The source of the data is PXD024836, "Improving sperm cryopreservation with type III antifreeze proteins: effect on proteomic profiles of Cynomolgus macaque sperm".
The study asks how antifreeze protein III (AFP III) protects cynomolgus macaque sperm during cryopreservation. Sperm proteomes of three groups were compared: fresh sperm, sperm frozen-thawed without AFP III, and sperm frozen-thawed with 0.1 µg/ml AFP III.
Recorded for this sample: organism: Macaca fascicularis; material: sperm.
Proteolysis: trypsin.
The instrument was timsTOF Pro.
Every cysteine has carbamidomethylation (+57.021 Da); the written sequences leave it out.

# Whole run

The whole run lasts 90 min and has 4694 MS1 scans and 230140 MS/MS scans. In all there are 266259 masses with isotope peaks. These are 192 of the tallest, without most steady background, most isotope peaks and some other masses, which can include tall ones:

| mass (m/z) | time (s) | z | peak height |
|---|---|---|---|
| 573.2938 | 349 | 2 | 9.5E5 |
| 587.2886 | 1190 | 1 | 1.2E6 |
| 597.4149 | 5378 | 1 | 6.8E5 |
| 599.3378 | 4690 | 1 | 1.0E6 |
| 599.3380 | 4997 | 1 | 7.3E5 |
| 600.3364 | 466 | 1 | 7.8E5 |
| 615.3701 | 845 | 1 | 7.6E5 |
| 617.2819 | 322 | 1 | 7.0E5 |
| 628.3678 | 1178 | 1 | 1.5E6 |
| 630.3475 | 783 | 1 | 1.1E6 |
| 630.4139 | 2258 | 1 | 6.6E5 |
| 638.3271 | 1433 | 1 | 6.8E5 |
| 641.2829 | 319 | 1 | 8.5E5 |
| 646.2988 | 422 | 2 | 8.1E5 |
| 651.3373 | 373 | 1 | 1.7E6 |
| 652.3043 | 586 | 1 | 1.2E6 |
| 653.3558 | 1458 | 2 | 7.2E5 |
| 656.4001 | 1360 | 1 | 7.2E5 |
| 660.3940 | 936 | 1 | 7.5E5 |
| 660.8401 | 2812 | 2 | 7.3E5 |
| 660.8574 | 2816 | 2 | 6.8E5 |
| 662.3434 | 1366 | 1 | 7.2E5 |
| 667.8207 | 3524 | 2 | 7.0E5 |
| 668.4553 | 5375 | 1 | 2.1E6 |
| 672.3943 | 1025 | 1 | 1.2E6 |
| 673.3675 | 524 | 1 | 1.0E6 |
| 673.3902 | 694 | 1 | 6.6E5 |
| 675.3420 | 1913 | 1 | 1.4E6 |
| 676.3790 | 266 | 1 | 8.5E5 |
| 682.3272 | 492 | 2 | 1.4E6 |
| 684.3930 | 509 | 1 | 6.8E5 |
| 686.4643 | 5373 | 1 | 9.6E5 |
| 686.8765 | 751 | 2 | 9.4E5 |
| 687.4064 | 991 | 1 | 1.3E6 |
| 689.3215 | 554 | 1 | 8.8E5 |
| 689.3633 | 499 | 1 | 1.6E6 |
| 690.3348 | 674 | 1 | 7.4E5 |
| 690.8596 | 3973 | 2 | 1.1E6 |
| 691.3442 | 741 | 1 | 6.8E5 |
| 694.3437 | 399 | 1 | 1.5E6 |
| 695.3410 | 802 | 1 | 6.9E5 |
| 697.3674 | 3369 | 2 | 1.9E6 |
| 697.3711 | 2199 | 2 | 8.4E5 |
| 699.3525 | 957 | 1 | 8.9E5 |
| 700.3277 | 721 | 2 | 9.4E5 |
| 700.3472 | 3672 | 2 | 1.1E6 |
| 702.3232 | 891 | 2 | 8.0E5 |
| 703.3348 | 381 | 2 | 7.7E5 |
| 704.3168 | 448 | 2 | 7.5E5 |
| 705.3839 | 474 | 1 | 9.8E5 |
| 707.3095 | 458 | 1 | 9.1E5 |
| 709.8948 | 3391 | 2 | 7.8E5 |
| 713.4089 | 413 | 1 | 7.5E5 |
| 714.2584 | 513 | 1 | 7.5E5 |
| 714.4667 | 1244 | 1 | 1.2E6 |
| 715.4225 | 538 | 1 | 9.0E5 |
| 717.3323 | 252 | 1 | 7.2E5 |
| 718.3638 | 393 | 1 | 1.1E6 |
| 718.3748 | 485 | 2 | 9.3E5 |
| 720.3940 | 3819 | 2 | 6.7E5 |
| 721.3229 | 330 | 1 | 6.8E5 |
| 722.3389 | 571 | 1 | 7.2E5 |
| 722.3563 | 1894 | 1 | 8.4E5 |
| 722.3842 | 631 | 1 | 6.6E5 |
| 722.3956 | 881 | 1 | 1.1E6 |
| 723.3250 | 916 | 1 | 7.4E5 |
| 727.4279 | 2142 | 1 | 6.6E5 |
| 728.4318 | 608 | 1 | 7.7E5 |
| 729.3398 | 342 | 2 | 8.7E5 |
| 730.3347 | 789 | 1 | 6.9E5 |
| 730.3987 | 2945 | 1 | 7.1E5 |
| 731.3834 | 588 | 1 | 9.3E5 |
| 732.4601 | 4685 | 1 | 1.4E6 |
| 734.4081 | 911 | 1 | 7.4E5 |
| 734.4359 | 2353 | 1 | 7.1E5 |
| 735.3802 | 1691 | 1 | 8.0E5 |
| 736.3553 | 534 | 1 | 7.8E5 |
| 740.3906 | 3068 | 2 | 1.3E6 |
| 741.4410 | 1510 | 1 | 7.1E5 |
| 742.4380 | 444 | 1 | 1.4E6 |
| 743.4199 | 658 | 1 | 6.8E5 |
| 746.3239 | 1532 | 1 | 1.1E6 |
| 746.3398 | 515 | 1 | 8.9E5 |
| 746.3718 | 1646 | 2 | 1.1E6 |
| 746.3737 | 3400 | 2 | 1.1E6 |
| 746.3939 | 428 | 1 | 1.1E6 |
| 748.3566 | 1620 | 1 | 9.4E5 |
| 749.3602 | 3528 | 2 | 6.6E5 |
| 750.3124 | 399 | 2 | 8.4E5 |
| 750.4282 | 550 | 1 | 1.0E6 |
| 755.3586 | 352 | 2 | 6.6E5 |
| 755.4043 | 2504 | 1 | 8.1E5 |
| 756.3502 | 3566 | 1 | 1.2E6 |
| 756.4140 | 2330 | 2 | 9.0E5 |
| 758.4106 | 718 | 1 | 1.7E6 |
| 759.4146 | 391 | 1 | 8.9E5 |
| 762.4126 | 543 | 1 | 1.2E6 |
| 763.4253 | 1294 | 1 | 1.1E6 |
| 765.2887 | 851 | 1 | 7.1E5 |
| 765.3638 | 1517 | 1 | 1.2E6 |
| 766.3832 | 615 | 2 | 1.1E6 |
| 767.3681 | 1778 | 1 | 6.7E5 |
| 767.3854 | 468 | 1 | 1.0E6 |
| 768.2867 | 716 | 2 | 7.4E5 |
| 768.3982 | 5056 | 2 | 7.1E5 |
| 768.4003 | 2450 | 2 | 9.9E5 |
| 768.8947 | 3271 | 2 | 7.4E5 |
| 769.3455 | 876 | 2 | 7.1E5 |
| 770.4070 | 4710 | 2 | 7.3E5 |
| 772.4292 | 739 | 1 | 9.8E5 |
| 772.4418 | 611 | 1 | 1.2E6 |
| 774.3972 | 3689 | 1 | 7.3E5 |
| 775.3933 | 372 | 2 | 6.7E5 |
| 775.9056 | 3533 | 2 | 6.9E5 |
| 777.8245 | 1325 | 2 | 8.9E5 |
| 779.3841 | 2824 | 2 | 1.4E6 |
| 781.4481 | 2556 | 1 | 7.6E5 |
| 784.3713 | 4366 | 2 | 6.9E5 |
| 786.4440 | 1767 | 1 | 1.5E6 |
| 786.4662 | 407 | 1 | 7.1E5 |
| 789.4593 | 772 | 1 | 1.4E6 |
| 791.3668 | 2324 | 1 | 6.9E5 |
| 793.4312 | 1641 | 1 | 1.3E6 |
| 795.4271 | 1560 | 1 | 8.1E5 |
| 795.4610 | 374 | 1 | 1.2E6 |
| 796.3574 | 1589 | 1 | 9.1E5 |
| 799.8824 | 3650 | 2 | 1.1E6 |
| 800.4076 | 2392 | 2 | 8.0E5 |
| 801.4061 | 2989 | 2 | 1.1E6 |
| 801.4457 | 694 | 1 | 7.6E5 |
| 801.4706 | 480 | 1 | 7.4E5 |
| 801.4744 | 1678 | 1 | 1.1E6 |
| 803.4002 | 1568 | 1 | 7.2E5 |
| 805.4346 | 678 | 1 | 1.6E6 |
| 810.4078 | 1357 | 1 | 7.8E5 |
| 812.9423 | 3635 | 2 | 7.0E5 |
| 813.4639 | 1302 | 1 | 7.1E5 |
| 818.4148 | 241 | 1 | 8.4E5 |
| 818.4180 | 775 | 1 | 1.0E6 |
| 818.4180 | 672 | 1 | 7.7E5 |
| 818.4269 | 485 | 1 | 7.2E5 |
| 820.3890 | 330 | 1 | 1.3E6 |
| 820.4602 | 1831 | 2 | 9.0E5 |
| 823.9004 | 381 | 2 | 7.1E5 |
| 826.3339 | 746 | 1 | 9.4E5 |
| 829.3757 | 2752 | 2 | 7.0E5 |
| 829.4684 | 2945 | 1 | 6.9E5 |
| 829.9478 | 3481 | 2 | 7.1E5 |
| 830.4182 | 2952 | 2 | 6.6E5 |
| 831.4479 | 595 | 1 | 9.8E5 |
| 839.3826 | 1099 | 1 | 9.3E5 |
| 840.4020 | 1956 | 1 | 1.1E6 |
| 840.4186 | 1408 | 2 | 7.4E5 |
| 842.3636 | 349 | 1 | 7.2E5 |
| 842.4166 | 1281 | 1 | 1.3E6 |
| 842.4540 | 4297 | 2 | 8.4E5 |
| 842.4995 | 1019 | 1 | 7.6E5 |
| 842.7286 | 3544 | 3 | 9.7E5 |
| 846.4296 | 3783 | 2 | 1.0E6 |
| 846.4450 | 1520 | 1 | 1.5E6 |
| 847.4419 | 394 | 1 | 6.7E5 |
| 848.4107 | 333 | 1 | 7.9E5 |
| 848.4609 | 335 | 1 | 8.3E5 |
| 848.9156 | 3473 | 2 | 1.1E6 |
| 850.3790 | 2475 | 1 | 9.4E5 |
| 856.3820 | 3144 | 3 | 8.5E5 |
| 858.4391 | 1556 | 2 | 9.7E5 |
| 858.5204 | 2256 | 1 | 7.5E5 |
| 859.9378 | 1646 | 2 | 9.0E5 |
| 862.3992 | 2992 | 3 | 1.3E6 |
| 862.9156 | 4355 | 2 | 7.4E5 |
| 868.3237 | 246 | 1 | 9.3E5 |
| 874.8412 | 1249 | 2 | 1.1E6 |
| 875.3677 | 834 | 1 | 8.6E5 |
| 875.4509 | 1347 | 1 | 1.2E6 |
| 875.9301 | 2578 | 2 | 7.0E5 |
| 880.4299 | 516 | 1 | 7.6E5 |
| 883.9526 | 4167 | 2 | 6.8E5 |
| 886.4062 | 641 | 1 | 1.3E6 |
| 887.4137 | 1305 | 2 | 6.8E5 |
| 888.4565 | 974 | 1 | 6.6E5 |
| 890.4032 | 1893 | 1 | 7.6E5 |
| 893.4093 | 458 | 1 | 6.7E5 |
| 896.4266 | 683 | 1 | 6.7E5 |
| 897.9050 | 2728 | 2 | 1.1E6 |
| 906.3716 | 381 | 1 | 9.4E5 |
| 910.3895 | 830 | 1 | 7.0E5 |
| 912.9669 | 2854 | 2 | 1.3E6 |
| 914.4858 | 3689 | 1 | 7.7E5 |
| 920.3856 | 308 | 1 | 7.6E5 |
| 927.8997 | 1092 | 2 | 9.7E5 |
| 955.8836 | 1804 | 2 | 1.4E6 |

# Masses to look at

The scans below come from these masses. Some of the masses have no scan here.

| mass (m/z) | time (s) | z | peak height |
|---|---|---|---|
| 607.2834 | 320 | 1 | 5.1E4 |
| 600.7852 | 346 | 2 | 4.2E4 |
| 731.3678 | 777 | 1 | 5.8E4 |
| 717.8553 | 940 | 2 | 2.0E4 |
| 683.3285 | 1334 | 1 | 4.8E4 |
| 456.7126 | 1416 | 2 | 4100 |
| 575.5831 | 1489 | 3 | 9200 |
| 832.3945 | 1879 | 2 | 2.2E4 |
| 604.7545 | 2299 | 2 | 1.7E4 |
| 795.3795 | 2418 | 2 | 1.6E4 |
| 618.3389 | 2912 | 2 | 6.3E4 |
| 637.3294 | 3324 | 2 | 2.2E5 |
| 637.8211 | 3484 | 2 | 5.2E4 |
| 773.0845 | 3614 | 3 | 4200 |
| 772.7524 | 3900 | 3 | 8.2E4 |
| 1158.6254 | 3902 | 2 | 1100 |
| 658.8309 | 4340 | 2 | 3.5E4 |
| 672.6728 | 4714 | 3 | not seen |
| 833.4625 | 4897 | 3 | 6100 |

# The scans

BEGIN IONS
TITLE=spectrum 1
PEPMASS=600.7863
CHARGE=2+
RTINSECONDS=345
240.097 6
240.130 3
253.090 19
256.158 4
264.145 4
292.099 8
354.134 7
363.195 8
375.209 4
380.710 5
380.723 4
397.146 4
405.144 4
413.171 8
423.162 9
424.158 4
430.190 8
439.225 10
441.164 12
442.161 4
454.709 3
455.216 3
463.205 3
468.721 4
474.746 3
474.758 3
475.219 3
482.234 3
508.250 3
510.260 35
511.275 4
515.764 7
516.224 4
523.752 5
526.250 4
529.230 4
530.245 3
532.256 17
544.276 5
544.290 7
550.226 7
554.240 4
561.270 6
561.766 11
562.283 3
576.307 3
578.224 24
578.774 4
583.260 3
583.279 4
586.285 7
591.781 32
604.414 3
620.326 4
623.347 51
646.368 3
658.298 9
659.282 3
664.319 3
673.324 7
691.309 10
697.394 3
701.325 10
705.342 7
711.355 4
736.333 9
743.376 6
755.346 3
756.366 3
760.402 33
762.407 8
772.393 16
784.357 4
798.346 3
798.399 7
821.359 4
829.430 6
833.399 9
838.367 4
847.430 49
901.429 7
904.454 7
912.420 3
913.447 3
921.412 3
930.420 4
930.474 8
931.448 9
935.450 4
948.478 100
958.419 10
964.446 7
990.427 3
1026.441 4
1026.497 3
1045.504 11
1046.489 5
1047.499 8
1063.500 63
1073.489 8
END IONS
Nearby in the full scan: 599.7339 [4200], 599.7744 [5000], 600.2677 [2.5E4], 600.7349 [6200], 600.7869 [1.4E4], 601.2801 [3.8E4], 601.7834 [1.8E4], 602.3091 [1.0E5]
Peptide matches: {"HDTSHIFTSR": "99%"}
Ions assigned:
- 253.090: b2
- 354.134: b3
- 363.195: y3
- 380.710: y6(2+)
- 413.171: a4
- 423.162: b4-H2O
- 439.225: int. TSHI
- 441.164: b4
- 474.746: y8(2+)
- 510.260: y4
- 532.256: y9(2+)
- 550.226: a5
- 578.224: b5
- 591.781: p-H2O(2+)
- 623.347: y5
- 691.309: b6
- 743.376: y6-NH3
- 760.402: y6
- 829.430: y7-H2O
- 838.367: b7
- 847.430: y7
- 921.412: b8-H2O
- 930.474: y8-H2O
- 931.448: y8-NH3
- 948.478: y8
- 1026.441: b9
- 1045.504: y9-H2O
- 1046.489: y9-NH3
- 1063.500: y9

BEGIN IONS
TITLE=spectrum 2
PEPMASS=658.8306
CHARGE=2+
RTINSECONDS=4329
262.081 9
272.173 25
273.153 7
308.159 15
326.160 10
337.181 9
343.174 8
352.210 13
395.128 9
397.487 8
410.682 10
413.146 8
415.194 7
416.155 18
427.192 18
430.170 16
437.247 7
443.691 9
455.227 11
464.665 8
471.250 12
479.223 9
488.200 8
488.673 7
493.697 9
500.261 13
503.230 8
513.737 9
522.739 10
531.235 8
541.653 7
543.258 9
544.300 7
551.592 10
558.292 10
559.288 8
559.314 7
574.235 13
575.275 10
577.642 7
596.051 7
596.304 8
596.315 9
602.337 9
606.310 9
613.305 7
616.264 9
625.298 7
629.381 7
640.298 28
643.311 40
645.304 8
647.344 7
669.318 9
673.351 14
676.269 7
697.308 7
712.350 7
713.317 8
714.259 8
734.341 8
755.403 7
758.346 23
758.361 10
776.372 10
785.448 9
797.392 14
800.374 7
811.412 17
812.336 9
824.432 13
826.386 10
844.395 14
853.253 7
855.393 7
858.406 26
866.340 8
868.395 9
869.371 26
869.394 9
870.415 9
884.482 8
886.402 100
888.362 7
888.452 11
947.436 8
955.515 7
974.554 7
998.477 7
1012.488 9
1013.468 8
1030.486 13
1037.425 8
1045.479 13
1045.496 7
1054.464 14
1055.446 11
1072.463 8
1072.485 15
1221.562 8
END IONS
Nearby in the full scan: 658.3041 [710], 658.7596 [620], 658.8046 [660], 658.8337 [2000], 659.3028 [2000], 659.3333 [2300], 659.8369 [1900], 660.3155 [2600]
Peptide matches: {"[+43.0058]-KTCPIDQWIL": "45%", "K[+43.0058]TCPIDQWIL": "40%"}
Ions assigned (best match):
- 273.153: b2
- 416.155: b3-NH3
- 430.170: int. DQW
- 559.314: y4
- 625.298: b5-H2O
- 643.311: b5
- 758.346: b6
- 858.406: a7
- 868.395: b7-H2O
- 869.371: b7-NH3
- 869.394: b7-H2O M+1
- 884.482: y7
- 886.402: b7
- 1054.464: b8-H2O
- 1055.446: b8-NH3
- 1072.485: b8

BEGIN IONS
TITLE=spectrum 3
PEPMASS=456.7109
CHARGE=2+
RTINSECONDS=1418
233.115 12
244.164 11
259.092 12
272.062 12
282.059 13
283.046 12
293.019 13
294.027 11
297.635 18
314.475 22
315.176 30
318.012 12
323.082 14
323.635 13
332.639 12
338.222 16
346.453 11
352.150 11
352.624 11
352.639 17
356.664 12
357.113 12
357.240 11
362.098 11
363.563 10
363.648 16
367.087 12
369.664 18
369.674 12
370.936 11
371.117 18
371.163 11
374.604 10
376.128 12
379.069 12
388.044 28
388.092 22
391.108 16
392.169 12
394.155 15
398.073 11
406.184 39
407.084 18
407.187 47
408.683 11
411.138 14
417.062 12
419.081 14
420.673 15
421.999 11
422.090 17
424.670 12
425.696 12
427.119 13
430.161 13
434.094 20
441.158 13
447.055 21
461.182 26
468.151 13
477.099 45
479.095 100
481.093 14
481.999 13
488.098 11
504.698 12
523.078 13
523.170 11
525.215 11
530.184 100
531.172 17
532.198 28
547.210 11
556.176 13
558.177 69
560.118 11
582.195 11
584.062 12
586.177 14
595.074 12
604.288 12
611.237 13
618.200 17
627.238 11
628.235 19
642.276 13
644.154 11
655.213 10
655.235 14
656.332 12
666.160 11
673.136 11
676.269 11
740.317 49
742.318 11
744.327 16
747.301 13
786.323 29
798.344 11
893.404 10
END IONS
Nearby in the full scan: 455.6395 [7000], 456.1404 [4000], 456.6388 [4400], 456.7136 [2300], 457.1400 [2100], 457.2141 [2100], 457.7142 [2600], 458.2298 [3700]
Peptide matches: no peptide assigned

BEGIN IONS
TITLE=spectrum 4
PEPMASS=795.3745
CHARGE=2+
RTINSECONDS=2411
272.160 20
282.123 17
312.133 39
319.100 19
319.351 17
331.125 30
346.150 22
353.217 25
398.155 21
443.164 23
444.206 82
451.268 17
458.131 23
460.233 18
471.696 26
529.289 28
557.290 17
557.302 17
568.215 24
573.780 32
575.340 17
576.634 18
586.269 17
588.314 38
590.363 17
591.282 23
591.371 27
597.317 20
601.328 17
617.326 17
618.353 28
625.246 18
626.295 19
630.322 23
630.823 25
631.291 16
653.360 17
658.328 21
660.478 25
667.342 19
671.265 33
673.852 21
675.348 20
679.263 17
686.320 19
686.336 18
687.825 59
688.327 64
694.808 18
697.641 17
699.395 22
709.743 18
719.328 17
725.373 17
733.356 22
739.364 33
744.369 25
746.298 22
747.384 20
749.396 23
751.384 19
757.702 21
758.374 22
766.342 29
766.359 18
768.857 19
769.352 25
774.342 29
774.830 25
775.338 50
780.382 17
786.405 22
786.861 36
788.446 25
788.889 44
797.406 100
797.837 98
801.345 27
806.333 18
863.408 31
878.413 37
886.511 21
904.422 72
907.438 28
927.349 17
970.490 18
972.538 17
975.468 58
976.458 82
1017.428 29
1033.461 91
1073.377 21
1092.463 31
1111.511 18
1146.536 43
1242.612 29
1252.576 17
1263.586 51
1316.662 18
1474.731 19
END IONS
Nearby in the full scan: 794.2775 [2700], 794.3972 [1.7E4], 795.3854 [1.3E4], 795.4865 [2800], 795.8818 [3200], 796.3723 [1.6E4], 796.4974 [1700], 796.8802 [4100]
Peptide matches: {"SQDLLEDNSHLYR": "99%"}
Ions assigned:
- 331.125: b3
- 444.206: b4
- 451.268: y3
- 557.290: b5
- 573.780: y9(2+)
- 588.314: y4
- 630.322: y10(2+)
- 630.823: y10(2+) M+1
- 658.328: y5-NH3
- 675.348: y5
- 686.336: b6
- 687.825: y11(2+)
- 688.327: y11(2+) M+1
- 786.861: p-NH3(2+)
- 801.345: b7
- 904.422: y7
- 1033.461: y8
- 1146.536: y9
- 1242.612: y10-NH3
- 1252.576: b11

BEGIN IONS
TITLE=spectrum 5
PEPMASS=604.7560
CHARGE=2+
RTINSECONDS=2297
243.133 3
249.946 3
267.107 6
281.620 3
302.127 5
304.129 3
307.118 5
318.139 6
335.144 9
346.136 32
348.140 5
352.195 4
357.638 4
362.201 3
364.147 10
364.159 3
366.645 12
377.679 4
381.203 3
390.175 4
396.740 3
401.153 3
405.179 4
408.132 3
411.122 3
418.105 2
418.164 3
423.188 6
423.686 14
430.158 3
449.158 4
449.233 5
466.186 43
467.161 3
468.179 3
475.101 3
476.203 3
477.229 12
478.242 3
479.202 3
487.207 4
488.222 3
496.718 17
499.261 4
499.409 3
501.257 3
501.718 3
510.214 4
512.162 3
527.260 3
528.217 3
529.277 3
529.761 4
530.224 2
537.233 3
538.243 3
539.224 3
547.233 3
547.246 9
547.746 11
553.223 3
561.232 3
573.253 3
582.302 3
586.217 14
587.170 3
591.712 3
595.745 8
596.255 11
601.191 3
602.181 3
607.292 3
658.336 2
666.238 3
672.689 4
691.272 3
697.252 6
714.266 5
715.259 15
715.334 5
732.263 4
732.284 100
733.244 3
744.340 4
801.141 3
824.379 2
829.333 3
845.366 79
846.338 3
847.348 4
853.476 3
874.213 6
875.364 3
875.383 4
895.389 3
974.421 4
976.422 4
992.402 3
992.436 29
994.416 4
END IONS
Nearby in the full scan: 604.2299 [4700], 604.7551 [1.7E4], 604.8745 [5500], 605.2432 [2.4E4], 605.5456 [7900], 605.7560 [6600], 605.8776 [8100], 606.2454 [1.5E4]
Peptide matches: {"DTFLEHMCR": "99%"}
Ions assigned:
- 243.133: int. LE
- 267.107: int. EH
- 302.127: y4(2+)
- 335.144: y2
- 346.136: b3-H2O
- 357.638: y5-H2O(2+)
- 362.201: int. TFL
- 364.147: b3
- 366.645: y5(2+)
- 423.188: y6(2+)
- 449.158: y3-NH3
- 449.233: a4
- 466.186: y3
- 477.229: b4
- 496.718: y7(2+)
- 538.243: y8-H2O(2+)
- 547.246: y8(2+)
- 547.746: y8(2+) M+1
- 586.217: y4-NH3
- 595.745: p-H2O(2+)
- 714.266: y5-H2O
- 715.259: y5-NH3
- 732.284: y5
- 845.366: y6
- 974.421: y7-H2O
- 992.436: y7

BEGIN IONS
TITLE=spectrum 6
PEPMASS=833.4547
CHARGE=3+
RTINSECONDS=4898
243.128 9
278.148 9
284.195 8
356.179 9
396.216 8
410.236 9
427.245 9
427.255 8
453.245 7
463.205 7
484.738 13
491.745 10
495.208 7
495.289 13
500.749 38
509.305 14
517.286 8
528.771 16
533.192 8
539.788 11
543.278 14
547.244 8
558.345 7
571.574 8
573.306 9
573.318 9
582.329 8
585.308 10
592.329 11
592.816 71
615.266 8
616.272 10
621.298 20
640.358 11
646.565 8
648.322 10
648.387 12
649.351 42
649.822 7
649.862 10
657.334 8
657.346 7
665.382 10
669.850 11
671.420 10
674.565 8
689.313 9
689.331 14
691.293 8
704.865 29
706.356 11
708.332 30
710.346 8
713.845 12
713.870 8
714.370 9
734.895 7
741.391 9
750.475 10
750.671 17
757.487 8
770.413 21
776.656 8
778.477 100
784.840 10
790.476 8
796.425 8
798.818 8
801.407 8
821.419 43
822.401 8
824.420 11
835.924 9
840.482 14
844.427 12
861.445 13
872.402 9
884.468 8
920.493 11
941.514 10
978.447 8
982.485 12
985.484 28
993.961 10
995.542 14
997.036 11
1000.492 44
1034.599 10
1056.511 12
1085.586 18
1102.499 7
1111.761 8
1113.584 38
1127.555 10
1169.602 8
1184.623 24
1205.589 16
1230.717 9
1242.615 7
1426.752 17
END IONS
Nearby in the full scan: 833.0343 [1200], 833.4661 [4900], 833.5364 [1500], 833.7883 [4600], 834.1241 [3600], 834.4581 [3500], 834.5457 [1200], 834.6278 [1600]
Peptide matches: {"LPAGAVVGIPASFLGDLVISPDHPR": "90%"}
Ions assigned:
- 410.236: b5
- 509.305: b6
- 517.286: y9(2+)
- 621.298: y5
- 665.382: b8
- 708.332: y6
- 778.477: b9
- 821.419: y7
- 920.493: y8
- 995.542: y19(2+)
- 1184.623: y24-NH3(2+)

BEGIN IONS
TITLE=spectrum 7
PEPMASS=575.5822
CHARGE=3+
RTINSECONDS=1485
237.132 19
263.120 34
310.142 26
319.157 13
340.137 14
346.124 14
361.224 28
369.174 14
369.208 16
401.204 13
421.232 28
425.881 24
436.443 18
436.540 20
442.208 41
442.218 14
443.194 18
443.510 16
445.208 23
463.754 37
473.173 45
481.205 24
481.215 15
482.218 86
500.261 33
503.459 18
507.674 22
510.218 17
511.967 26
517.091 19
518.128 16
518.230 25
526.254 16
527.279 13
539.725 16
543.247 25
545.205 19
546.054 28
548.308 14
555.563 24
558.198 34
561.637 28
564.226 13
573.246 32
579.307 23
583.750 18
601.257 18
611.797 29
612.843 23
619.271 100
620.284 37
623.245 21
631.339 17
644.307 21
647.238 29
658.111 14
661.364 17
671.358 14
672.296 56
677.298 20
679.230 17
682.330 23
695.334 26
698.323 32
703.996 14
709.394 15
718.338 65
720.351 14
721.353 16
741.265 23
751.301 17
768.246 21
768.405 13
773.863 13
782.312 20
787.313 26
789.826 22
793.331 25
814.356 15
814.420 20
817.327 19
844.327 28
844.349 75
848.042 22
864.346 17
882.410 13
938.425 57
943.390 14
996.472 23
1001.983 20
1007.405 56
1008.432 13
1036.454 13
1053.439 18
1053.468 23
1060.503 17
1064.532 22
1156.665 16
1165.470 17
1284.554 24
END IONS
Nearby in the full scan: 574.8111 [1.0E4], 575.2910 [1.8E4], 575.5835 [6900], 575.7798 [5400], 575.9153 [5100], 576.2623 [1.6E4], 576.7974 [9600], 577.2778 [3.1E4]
Peptide matches: unidentified

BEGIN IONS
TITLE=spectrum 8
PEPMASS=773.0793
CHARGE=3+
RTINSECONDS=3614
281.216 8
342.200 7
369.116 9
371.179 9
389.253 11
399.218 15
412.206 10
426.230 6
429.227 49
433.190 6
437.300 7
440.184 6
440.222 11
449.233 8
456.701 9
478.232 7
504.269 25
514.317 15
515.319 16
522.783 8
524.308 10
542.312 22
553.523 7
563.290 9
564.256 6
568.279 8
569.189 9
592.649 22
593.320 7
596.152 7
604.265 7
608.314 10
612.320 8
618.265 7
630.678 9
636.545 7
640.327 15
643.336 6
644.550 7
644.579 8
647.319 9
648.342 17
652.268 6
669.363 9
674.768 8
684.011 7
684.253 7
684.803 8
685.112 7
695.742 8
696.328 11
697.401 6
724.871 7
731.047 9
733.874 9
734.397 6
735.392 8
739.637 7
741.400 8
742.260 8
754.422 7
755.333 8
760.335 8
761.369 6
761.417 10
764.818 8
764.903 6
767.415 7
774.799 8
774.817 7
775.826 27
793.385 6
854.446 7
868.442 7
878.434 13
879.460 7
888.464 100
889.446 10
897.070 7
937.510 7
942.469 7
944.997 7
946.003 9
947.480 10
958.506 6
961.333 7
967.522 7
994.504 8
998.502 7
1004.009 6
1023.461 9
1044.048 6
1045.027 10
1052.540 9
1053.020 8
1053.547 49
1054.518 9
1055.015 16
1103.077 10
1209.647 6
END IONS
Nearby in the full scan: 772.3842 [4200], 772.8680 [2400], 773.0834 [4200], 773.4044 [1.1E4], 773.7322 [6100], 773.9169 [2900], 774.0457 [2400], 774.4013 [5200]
Peptide matches: {"LVTDLPNVQQEIVNIHN[+0.9840]TLR": "80%"}
Ions assigned:
- 342.200: int. EIV
- 389.253: y3
- 426.230: y7-NH3(2+)
- 429.227: b4
- 504.269: y4
- 514.317: a5
- 524.308: b5-H2O
- 542.312: b5
- 669.363: y11(2+)
- 696.328: int. PNVQQE
- 724.871: y12-NH3(2+)
- 735.392: b7-H2O
- 754.422: y6
- 767.415: p-NH3(3+)
- 868.442: y7
- 879.460: y15-H2O(2+)
- 888.464: y15(2+)
- 944.997: y16(2+)
- 967.522: y8
- 1044.048: y18-H2O(2+)
- 1209.647: y10

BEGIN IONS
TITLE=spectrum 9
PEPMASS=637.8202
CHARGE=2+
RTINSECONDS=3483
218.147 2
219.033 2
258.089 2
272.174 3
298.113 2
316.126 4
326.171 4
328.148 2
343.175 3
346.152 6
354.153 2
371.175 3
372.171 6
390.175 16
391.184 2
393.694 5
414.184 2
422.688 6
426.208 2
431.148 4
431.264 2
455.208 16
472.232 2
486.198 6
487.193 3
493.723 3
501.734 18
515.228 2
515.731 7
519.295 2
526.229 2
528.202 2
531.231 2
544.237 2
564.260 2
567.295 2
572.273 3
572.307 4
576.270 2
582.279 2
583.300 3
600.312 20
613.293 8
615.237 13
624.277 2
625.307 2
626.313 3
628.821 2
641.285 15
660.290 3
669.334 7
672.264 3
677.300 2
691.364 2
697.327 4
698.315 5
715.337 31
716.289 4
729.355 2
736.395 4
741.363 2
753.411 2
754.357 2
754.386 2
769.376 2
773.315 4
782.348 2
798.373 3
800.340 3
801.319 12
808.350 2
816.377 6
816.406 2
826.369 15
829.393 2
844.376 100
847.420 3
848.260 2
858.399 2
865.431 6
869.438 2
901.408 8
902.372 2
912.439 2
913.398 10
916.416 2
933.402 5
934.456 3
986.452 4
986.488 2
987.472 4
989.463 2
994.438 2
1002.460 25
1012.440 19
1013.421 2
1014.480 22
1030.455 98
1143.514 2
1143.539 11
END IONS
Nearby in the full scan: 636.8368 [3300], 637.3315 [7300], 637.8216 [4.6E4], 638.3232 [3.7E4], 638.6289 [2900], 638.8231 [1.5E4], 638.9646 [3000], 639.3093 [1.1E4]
Peptide matches: {"KTCPIDQ[+0.9840]WIL": "99%"}
Ions assigned:
- 258.089: int. CP
- 316.126: int. Q[+0.9840]W
- 326.171: int. PID
- 390.175: b3
- 414.184: b7-NH3(2+)
- 422.688: b7(2+)
- 431.148: int. DQ[+0.9840]W
- 431.264: y3
- 455.208: int. PIDQ[+0.9840]
- 486.198: int. CPID
- 515.731: b8(2+)
- 544.237: int. IDQ[+0.9840]W
- 572.273: b9(2+)
- 600.312: b5
- 641.285: int. PIDQ[+0.9840]W
- 697.327: b6-H2O
- 698.315: b6-NH3
- 715.337: b6
- 826.369: b7-H2O
- 844.376: b7
- 1002.460: a8
- 1012.440: b8-H2O
- 1013.421: b8-NH3
- 1030.455: b8
- 1143.539: b9

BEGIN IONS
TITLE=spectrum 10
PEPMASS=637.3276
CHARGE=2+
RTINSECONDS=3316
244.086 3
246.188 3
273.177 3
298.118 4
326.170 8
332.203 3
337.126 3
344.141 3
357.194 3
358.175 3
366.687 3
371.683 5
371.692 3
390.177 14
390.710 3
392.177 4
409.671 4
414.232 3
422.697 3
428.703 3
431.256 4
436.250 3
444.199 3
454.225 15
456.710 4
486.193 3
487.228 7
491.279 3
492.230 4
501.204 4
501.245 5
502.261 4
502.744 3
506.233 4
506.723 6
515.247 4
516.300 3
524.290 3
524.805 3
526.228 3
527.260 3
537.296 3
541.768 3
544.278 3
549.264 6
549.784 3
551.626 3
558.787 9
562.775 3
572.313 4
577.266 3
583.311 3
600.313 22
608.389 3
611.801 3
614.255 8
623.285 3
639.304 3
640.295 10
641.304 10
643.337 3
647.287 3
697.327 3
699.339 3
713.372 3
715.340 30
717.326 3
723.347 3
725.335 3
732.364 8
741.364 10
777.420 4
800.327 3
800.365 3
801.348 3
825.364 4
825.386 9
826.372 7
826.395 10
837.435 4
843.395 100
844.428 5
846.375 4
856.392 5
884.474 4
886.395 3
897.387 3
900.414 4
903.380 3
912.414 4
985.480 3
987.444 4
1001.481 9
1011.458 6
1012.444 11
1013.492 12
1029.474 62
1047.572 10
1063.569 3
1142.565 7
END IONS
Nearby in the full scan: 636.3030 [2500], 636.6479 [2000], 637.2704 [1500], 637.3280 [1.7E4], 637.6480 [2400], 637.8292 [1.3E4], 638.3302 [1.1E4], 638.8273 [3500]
Compared with scan 9, this peptide measures about 0.99 Da lighter. Recurring here: that scan's b3, b5, b6 and y3. Moved by the same mass, divided by the ion's charge: that scan's b7 to 843.395, b8 to 1029.474, b8(2+) to 515.247, b9 to 1142.565.
Peptide matches: {"KTCPIDQWIL": "99%"}
Ions assigned:
- 326.170: int. PID
- 358.175: b6(2+)
- 390.177: b3
- 431.256: y3
- 454.225: int. PIDQ
- 487.228: b4
- 506.233: b8-H2O(2+)
- 506.723: b8-NH3(2+)
- 515.247: b8(2+)
- 562.775: b9-H2O(2+)
- 600.313: b5
- 697.327: b6-H2O
- 715.340: b6
- 825.386: b7-H2O
- 826.372: b7-NH3
- 843.395: b7
- 884.474: y7
- 1001.481: a8
- 1011.458: b8-H2O
- 1012.444: b8-NH3
- 1029.474: b8
- 1142.565: b9

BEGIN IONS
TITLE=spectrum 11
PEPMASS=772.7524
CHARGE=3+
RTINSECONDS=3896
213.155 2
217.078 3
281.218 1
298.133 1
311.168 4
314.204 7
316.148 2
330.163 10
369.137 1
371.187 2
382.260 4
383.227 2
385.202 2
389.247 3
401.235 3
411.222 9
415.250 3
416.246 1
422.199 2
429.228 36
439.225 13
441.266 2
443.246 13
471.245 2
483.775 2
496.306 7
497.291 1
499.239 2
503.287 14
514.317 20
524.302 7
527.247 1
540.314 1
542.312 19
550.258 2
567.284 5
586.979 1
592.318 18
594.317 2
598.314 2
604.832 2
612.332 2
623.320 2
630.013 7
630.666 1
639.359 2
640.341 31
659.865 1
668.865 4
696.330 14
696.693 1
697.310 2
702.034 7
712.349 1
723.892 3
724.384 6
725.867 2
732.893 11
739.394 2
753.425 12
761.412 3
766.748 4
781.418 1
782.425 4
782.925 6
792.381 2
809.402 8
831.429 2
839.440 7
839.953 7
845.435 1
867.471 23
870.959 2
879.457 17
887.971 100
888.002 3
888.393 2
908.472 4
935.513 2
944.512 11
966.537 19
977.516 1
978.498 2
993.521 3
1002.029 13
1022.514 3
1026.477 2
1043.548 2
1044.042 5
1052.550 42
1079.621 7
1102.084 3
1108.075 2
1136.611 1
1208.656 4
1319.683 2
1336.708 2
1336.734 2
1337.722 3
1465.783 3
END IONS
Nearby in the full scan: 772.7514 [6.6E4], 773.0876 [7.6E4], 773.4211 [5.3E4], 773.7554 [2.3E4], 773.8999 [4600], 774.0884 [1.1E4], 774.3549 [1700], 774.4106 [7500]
Peptide matches: {"LVTDLPNVQQEIVNIHNTLR": "99%"}
Ions assigned:
- 213.155: b2
- 217.078: int. TD
- 311.168: int. PNV
- 314.204: b3
- 316.148: int. VTD
- 330.163: int. TDL
- 371.187: int. QEI
- 389.247: y3
- 401.235: a4
- 411.222: b4-H2O
- 429.228: b4
- 439.225: int. PNVQ
- 483.775: y8(2+)
- 503.287: y4
- 514.317: a5
- 524.302: b5-H2O
- 540.314: y9(2+)
- 542.312: b5
- 567.284: int. PNVQQ
- 604.832: y10(2+)
- 623.320: y5-NH3
- 639.359: b6
- 640.341: y5
- 668.865: y11(2+)
- 702.034: y18(3+)
- 723.892: y12-H2O(2+)
- 724.384: y12-NH3(2+)
- 732.893: y12(2+)
- 753.425: y6
- 766.748: p-H2O(3+)
- 782.425: y13(2+)
- 782.925: y13(2+) M+1
- 839.440: y14(2+)
- 867.471: y7
- 879.457: y15-NH3(2+)
- 887.971: y15(2+)
- 935.513: y16-H2O(2+)
- 944.512: y16(2+)
- 966.537: y8
- 993.521: y17-NH3(2+)
- 1002.029: y17(2+)
- 1043.548: y18-H2O(2+)
- 1044.042: y18-NH3(2+)
- 1052.550: y18(2+)
- 1079.621: y9
- 1102.084: y19(2+)
- 1208.656: y10
- 1319.683: y11-NH3
- 1336.708: y11

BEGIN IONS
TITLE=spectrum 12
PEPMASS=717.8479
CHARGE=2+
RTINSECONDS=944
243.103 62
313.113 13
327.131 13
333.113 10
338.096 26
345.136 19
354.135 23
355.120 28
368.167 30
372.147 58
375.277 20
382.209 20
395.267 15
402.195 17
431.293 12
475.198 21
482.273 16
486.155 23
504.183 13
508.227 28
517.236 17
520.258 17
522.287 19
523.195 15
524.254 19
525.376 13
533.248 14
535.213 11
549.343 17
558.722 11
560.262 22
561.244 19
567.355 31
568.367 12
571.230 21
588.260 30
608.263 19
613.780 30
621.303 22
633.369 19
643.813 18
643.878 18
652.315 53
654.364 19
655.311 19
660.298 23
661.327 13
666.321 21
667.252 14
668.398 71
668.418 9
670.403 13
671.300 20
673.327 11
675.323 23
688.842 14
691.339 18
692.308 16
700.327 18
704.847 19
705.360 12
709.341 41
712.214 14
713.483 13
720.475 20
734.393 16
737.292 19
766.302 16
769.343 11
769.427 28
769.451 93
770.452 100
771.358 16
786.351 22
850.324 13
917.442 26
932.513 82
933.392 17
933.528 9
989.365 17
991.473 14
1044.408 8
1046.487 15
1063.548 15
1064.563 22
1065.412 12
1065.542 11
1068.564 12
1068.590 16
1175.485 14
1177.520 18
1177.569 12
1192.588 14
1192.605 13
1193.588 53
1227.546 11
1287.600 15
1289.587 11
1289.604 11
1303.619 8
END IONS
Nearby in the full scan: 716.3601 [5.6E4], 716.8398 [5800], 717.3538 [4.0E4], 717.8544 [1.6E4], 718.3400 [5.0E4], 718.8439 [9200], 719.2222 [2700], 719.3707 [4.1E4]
Peptide matches: {"NQEMYTTHGLIK": "99%"}
Ions assigned:
- 243.103: b2
- 354.135: b3-H2O
- 355.120: b3-NH3
- 372.147: b3
- 486.155: b4-NH3
- 523.195: b9-NH3(2+)
- 567.355: y5
- 588.260: b10(2+)
- 652.315: y11-NH3(2+)
- 668.418: y6
- 709.341: p-NH3(2+)
- 769.451: y7
- 850.324: b7-H2O
- 932.513: y8
- 1044.408: b9-H2O
- 1063.548: y9
- 1175.485: b10
- 1192.605: y10
- 1303.619: y11-NH3

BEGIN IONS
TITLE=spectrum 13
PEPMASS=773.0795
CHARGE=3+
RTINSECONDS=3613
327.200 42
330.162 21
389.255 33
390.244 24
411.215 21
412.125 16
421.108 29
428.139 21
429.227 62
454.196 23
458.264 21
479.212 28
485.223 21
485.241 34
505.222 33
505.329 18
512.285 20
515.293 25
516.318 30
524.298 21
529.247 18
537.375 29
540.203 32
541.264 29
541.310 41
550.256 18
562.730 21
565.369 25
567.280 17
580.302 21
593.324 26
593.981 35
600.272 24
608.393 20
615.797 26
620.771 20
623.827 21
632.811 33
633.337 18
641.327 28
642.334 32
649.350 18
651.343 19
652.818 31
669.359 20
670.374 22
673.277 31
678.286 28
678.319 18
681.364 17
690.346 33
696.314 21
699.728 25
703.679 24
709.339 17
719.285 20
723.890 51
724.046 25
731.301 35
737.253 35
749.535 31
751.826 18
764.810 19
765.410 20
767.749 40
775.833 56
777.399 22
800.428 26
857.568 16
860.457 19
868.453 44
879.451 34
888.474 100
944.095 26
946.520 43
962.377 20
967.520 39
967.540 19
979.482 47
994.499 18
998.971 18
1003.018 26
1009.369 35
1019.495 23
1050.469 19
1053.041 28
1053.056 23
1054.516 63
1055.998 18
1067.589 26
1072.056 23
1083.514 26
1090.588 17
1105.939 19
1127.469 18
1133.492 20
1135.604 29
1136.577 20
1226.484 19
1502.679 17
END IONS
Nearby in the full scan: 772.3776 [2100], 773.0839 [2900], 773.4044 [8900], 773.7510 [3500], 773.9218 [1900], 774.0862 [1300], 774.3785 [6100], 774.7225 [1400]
Against scan 11, this peptide measures about 0.98 Da heavier. Recurring here: that scan's b4 and y3. Shifted by that mass, divided by the ion's charge: scan 11's y5 to 641.327, y7 to 868.453, y8 to 967.540, y11(2+) to 669.359, y15(2+) to 888.474.
Peptide matches: {"LVTDLPNVQQEIVNIHN[+0.9840]TLR": "65%"}
Ions assigned:
- 389.255: y3
- 411.215: b4-H2O
- 429.227: b4
- 524.298: b5-H2O
- 641.327: y5
- 669.359: y11(2+)
- 868.453: y7
- 879.451: y15-H2O(2+)
- 888.474: y15(2+)
- 967.540: y8
- 1053.056: y18(2+)
- 1072.056: b19(2+)
- 1090.588: b10-H2O

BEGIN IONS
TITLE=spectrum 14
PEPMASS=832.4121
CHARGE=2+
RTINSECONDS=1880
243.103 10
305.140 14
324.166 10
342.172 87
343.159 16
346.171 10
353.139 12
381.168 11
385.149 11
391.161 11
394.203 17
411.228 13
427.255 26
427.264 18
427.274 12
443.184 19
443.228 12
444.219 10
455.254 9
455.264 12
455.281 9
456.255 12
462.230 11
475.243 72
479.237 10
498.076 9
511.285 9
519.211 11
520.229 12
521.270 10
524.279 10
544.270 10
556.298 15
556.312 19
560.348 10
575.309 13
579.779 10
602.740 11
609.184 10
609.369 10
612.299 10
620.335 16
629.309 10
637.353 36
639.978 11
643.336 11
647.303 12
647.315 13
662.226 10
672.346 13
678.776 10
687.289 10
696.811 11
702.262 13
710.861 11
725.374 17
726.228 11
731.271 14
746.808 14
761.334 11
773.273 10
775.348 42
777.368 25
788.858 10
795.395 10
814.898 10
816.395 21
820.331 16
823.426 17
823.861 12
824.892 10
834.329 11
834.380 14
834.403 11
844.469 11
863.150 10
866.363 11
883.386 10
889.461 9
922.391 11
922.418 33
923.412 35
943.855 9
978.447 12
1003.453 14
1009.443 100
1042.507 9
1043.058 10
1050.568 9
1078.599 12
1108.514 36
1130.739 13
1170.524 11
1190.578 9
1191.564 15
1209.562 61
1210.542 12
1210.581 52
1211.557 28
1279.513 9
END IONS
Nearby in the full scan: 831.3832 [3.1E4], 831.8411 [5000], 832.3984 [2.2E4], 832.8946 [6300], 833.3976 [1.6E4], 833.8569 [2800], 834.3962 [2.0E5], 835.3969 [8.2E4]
Peptide matches: {"INNITVSFEGNPSGSK": "90%"}
Ions assigned:
- 324.166: b3-H2O
- 342.172: b3
- 427.264: a4
- 455.264: b4
- 475.243: y5
- 556.312: b5
- 637.353: b6-H2O
- 725.374: b7-NH3
- 775.348: y8
- 889.461: b8
- 922.418: y9
- 1009.443: y10
- 1108.514: y11
- 1191.564: y12-H2O
- 1209.562: y12

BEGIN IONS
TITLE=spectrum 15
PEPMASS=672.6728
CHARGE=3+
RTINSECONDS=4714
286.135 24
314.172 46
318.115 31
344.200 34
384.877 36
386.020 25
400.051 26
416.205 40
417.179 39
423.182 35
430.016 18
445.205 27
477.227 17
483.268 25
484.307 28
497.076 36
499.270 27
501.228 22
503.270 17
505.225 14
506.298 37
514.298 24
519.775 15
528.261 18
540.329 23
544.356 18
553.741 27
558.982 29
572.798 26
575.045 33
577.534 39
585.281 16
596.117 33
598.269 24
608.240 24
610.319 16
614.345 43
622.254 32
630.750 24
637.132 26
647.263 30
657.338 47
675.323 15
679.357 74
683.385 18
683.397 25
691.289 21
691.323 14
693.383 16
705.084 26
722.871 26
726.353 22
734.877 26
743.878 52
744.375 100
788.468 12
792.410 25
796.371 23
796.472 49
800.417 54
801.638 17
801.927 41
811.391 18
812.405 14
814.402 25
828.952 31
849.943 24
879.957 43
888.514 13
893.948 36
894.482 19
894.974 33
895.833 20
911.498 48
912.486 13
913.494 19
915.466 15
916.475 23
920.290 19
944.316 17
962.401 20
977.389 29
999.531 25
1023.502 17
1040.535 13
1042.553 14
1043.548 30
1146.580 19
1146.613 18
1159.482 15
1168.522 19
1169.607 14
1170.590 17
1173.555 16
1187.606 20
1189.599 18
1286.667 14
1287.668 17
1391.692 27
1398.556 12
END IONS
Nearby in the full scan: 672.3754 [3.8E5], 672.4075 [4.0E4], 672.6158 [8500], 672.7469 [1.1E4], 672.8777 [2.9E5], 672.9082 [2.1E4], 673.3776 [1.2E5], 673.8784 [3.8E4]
Peptide matches: {"ADMVIEAVFEDLSLK[+43.0058]HR": "85%"}
Ions assigned:
- 318.115: b3
- 417.179: b4
- 483.268: y3
- 505.225: int. FEDL
- 679.357: y11(2+)
- 683.397: y5
- 734.877: y12-H2O(2+)
- 743.878: y12(2+)
- 796.472: y6
- 800.417: y13(2+)
- 811.391: b8-H2O
- 849.943: y14(2+)
- 894.482: y7-NH3
- 911.498: y7
- 915.466: y15(2+)
- 1023.502: y8-NH3
- 1040.535: y8
- 1169.607: y9-H2O
- 1170.590: y9-NH3
- 1187.606: y9
- 1286.667: y10
- 1287.668: y10 M+1

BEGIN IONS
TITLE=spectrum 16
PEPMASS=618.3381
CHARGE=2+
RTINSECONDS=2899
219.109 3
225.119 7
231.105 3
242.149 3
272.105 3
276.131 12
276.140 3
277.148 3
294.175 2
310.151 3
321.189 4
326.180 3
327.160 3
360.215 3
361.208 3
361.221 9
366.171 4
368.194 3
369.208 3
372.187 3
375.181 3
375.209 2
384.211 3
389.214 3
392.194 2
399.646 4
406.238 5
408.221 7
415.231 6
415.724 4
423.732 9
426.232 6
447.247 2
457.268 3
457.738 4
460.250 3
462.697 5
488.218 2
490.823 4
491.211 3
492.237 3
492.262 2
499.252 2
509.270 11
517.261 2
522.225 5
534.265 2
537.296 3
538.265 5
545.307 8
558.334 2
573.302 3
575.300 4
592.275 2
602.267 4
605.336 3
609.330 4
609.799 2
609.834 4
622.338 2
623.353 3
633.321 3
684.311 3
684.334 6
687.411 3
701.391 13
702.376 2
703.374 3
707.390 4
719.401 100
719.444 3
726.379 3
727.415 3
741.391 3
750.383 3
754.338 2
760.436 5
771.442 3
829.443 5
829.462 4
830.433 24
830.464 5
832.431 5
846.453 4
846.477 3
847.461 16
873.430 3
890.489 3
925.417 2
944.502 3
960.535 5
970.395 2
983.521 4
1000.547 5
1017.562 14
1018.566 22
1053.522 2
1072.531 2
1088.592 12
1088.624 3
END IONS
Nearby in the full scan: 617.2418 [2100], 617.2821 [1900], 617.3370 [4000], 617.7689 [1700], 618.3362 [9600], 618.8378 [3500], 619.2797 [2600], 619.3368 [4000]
Peptide matches: {"FAGLQPLTNFK": "99%"}
Ions assigned:
- 219.109: b2
- 242.149: int. LQ
- 276.131: b3
- 277.148: y2-NH3
- 294.175: y2
- 361.221: a4
- 389.214: b4
- 408.221: y3
- 415.231: y7-H2O(2+)
- 415.724: y7-NH3(2+)
- 426.232: int. PLTN
- 492.237: y4-NH3
- 499.252: b5-H2O
- 509.270: y4
- 605.336: y5-NH3
- 609.330: p-H2O(2+)
- 609.834: p-NH3(2+)
- 622.338: y5
- 701.391: y6-H2O
- 702.376: y6-NH3
- 719.401: y6
- 727.415: b7
- 829.462: y7-H2O
- 830.433: y7-NH3
- 847.461: y7
- 960.535: y8
- 1000.547: y9-NH3
- 1017.562: y9
- 1072.531: b10-NH3
- 1088.592: y10

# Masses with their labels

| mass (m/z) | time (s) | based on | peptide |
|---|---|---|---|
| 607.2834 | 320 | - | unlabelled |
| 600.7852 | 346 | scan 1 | HDTSHIFTSR |
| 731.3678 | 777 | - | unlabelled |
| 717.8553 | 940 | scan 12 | NQEMYTTHGLIK |
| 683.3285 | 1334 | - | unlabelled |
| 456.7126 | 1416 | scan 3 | unlabelled |
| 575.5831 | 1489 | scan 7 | unlabelled |
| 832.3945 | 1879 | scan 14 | INNITVSFEGNPSGSK |
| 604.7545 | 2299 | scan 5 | DTFLEHMCR |
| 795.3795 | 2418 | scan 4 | SQDLLEDNSHLYR |
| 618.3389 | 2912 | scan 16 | FAGLQPLTNFK |
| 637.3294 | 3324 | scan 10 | KTCPIDQWIL |
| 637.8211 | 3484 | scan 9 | KTCPIDQ[+0.9840]WIL |
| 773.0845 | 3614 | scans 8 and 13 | LVTDLPNVQQEIVNIHN[+0.9840]TLR (uncertain) |
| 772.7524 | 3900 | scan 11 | LVTDLPNVQQEIVNIHNTLR |
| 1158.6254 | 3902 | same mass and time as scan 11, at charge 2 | LVTDLPNVQQEIVNIHNTLR |
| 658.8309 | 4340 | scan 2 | [+43.0058]-KTCPIDQWIL (site uncertain) |
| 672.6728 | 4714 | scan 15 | ADMVIEAVFEDLSLK[+43.0058]HR |
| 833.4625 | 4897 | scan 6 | LPAGAVVGIPASFLGDLVISPDHPR |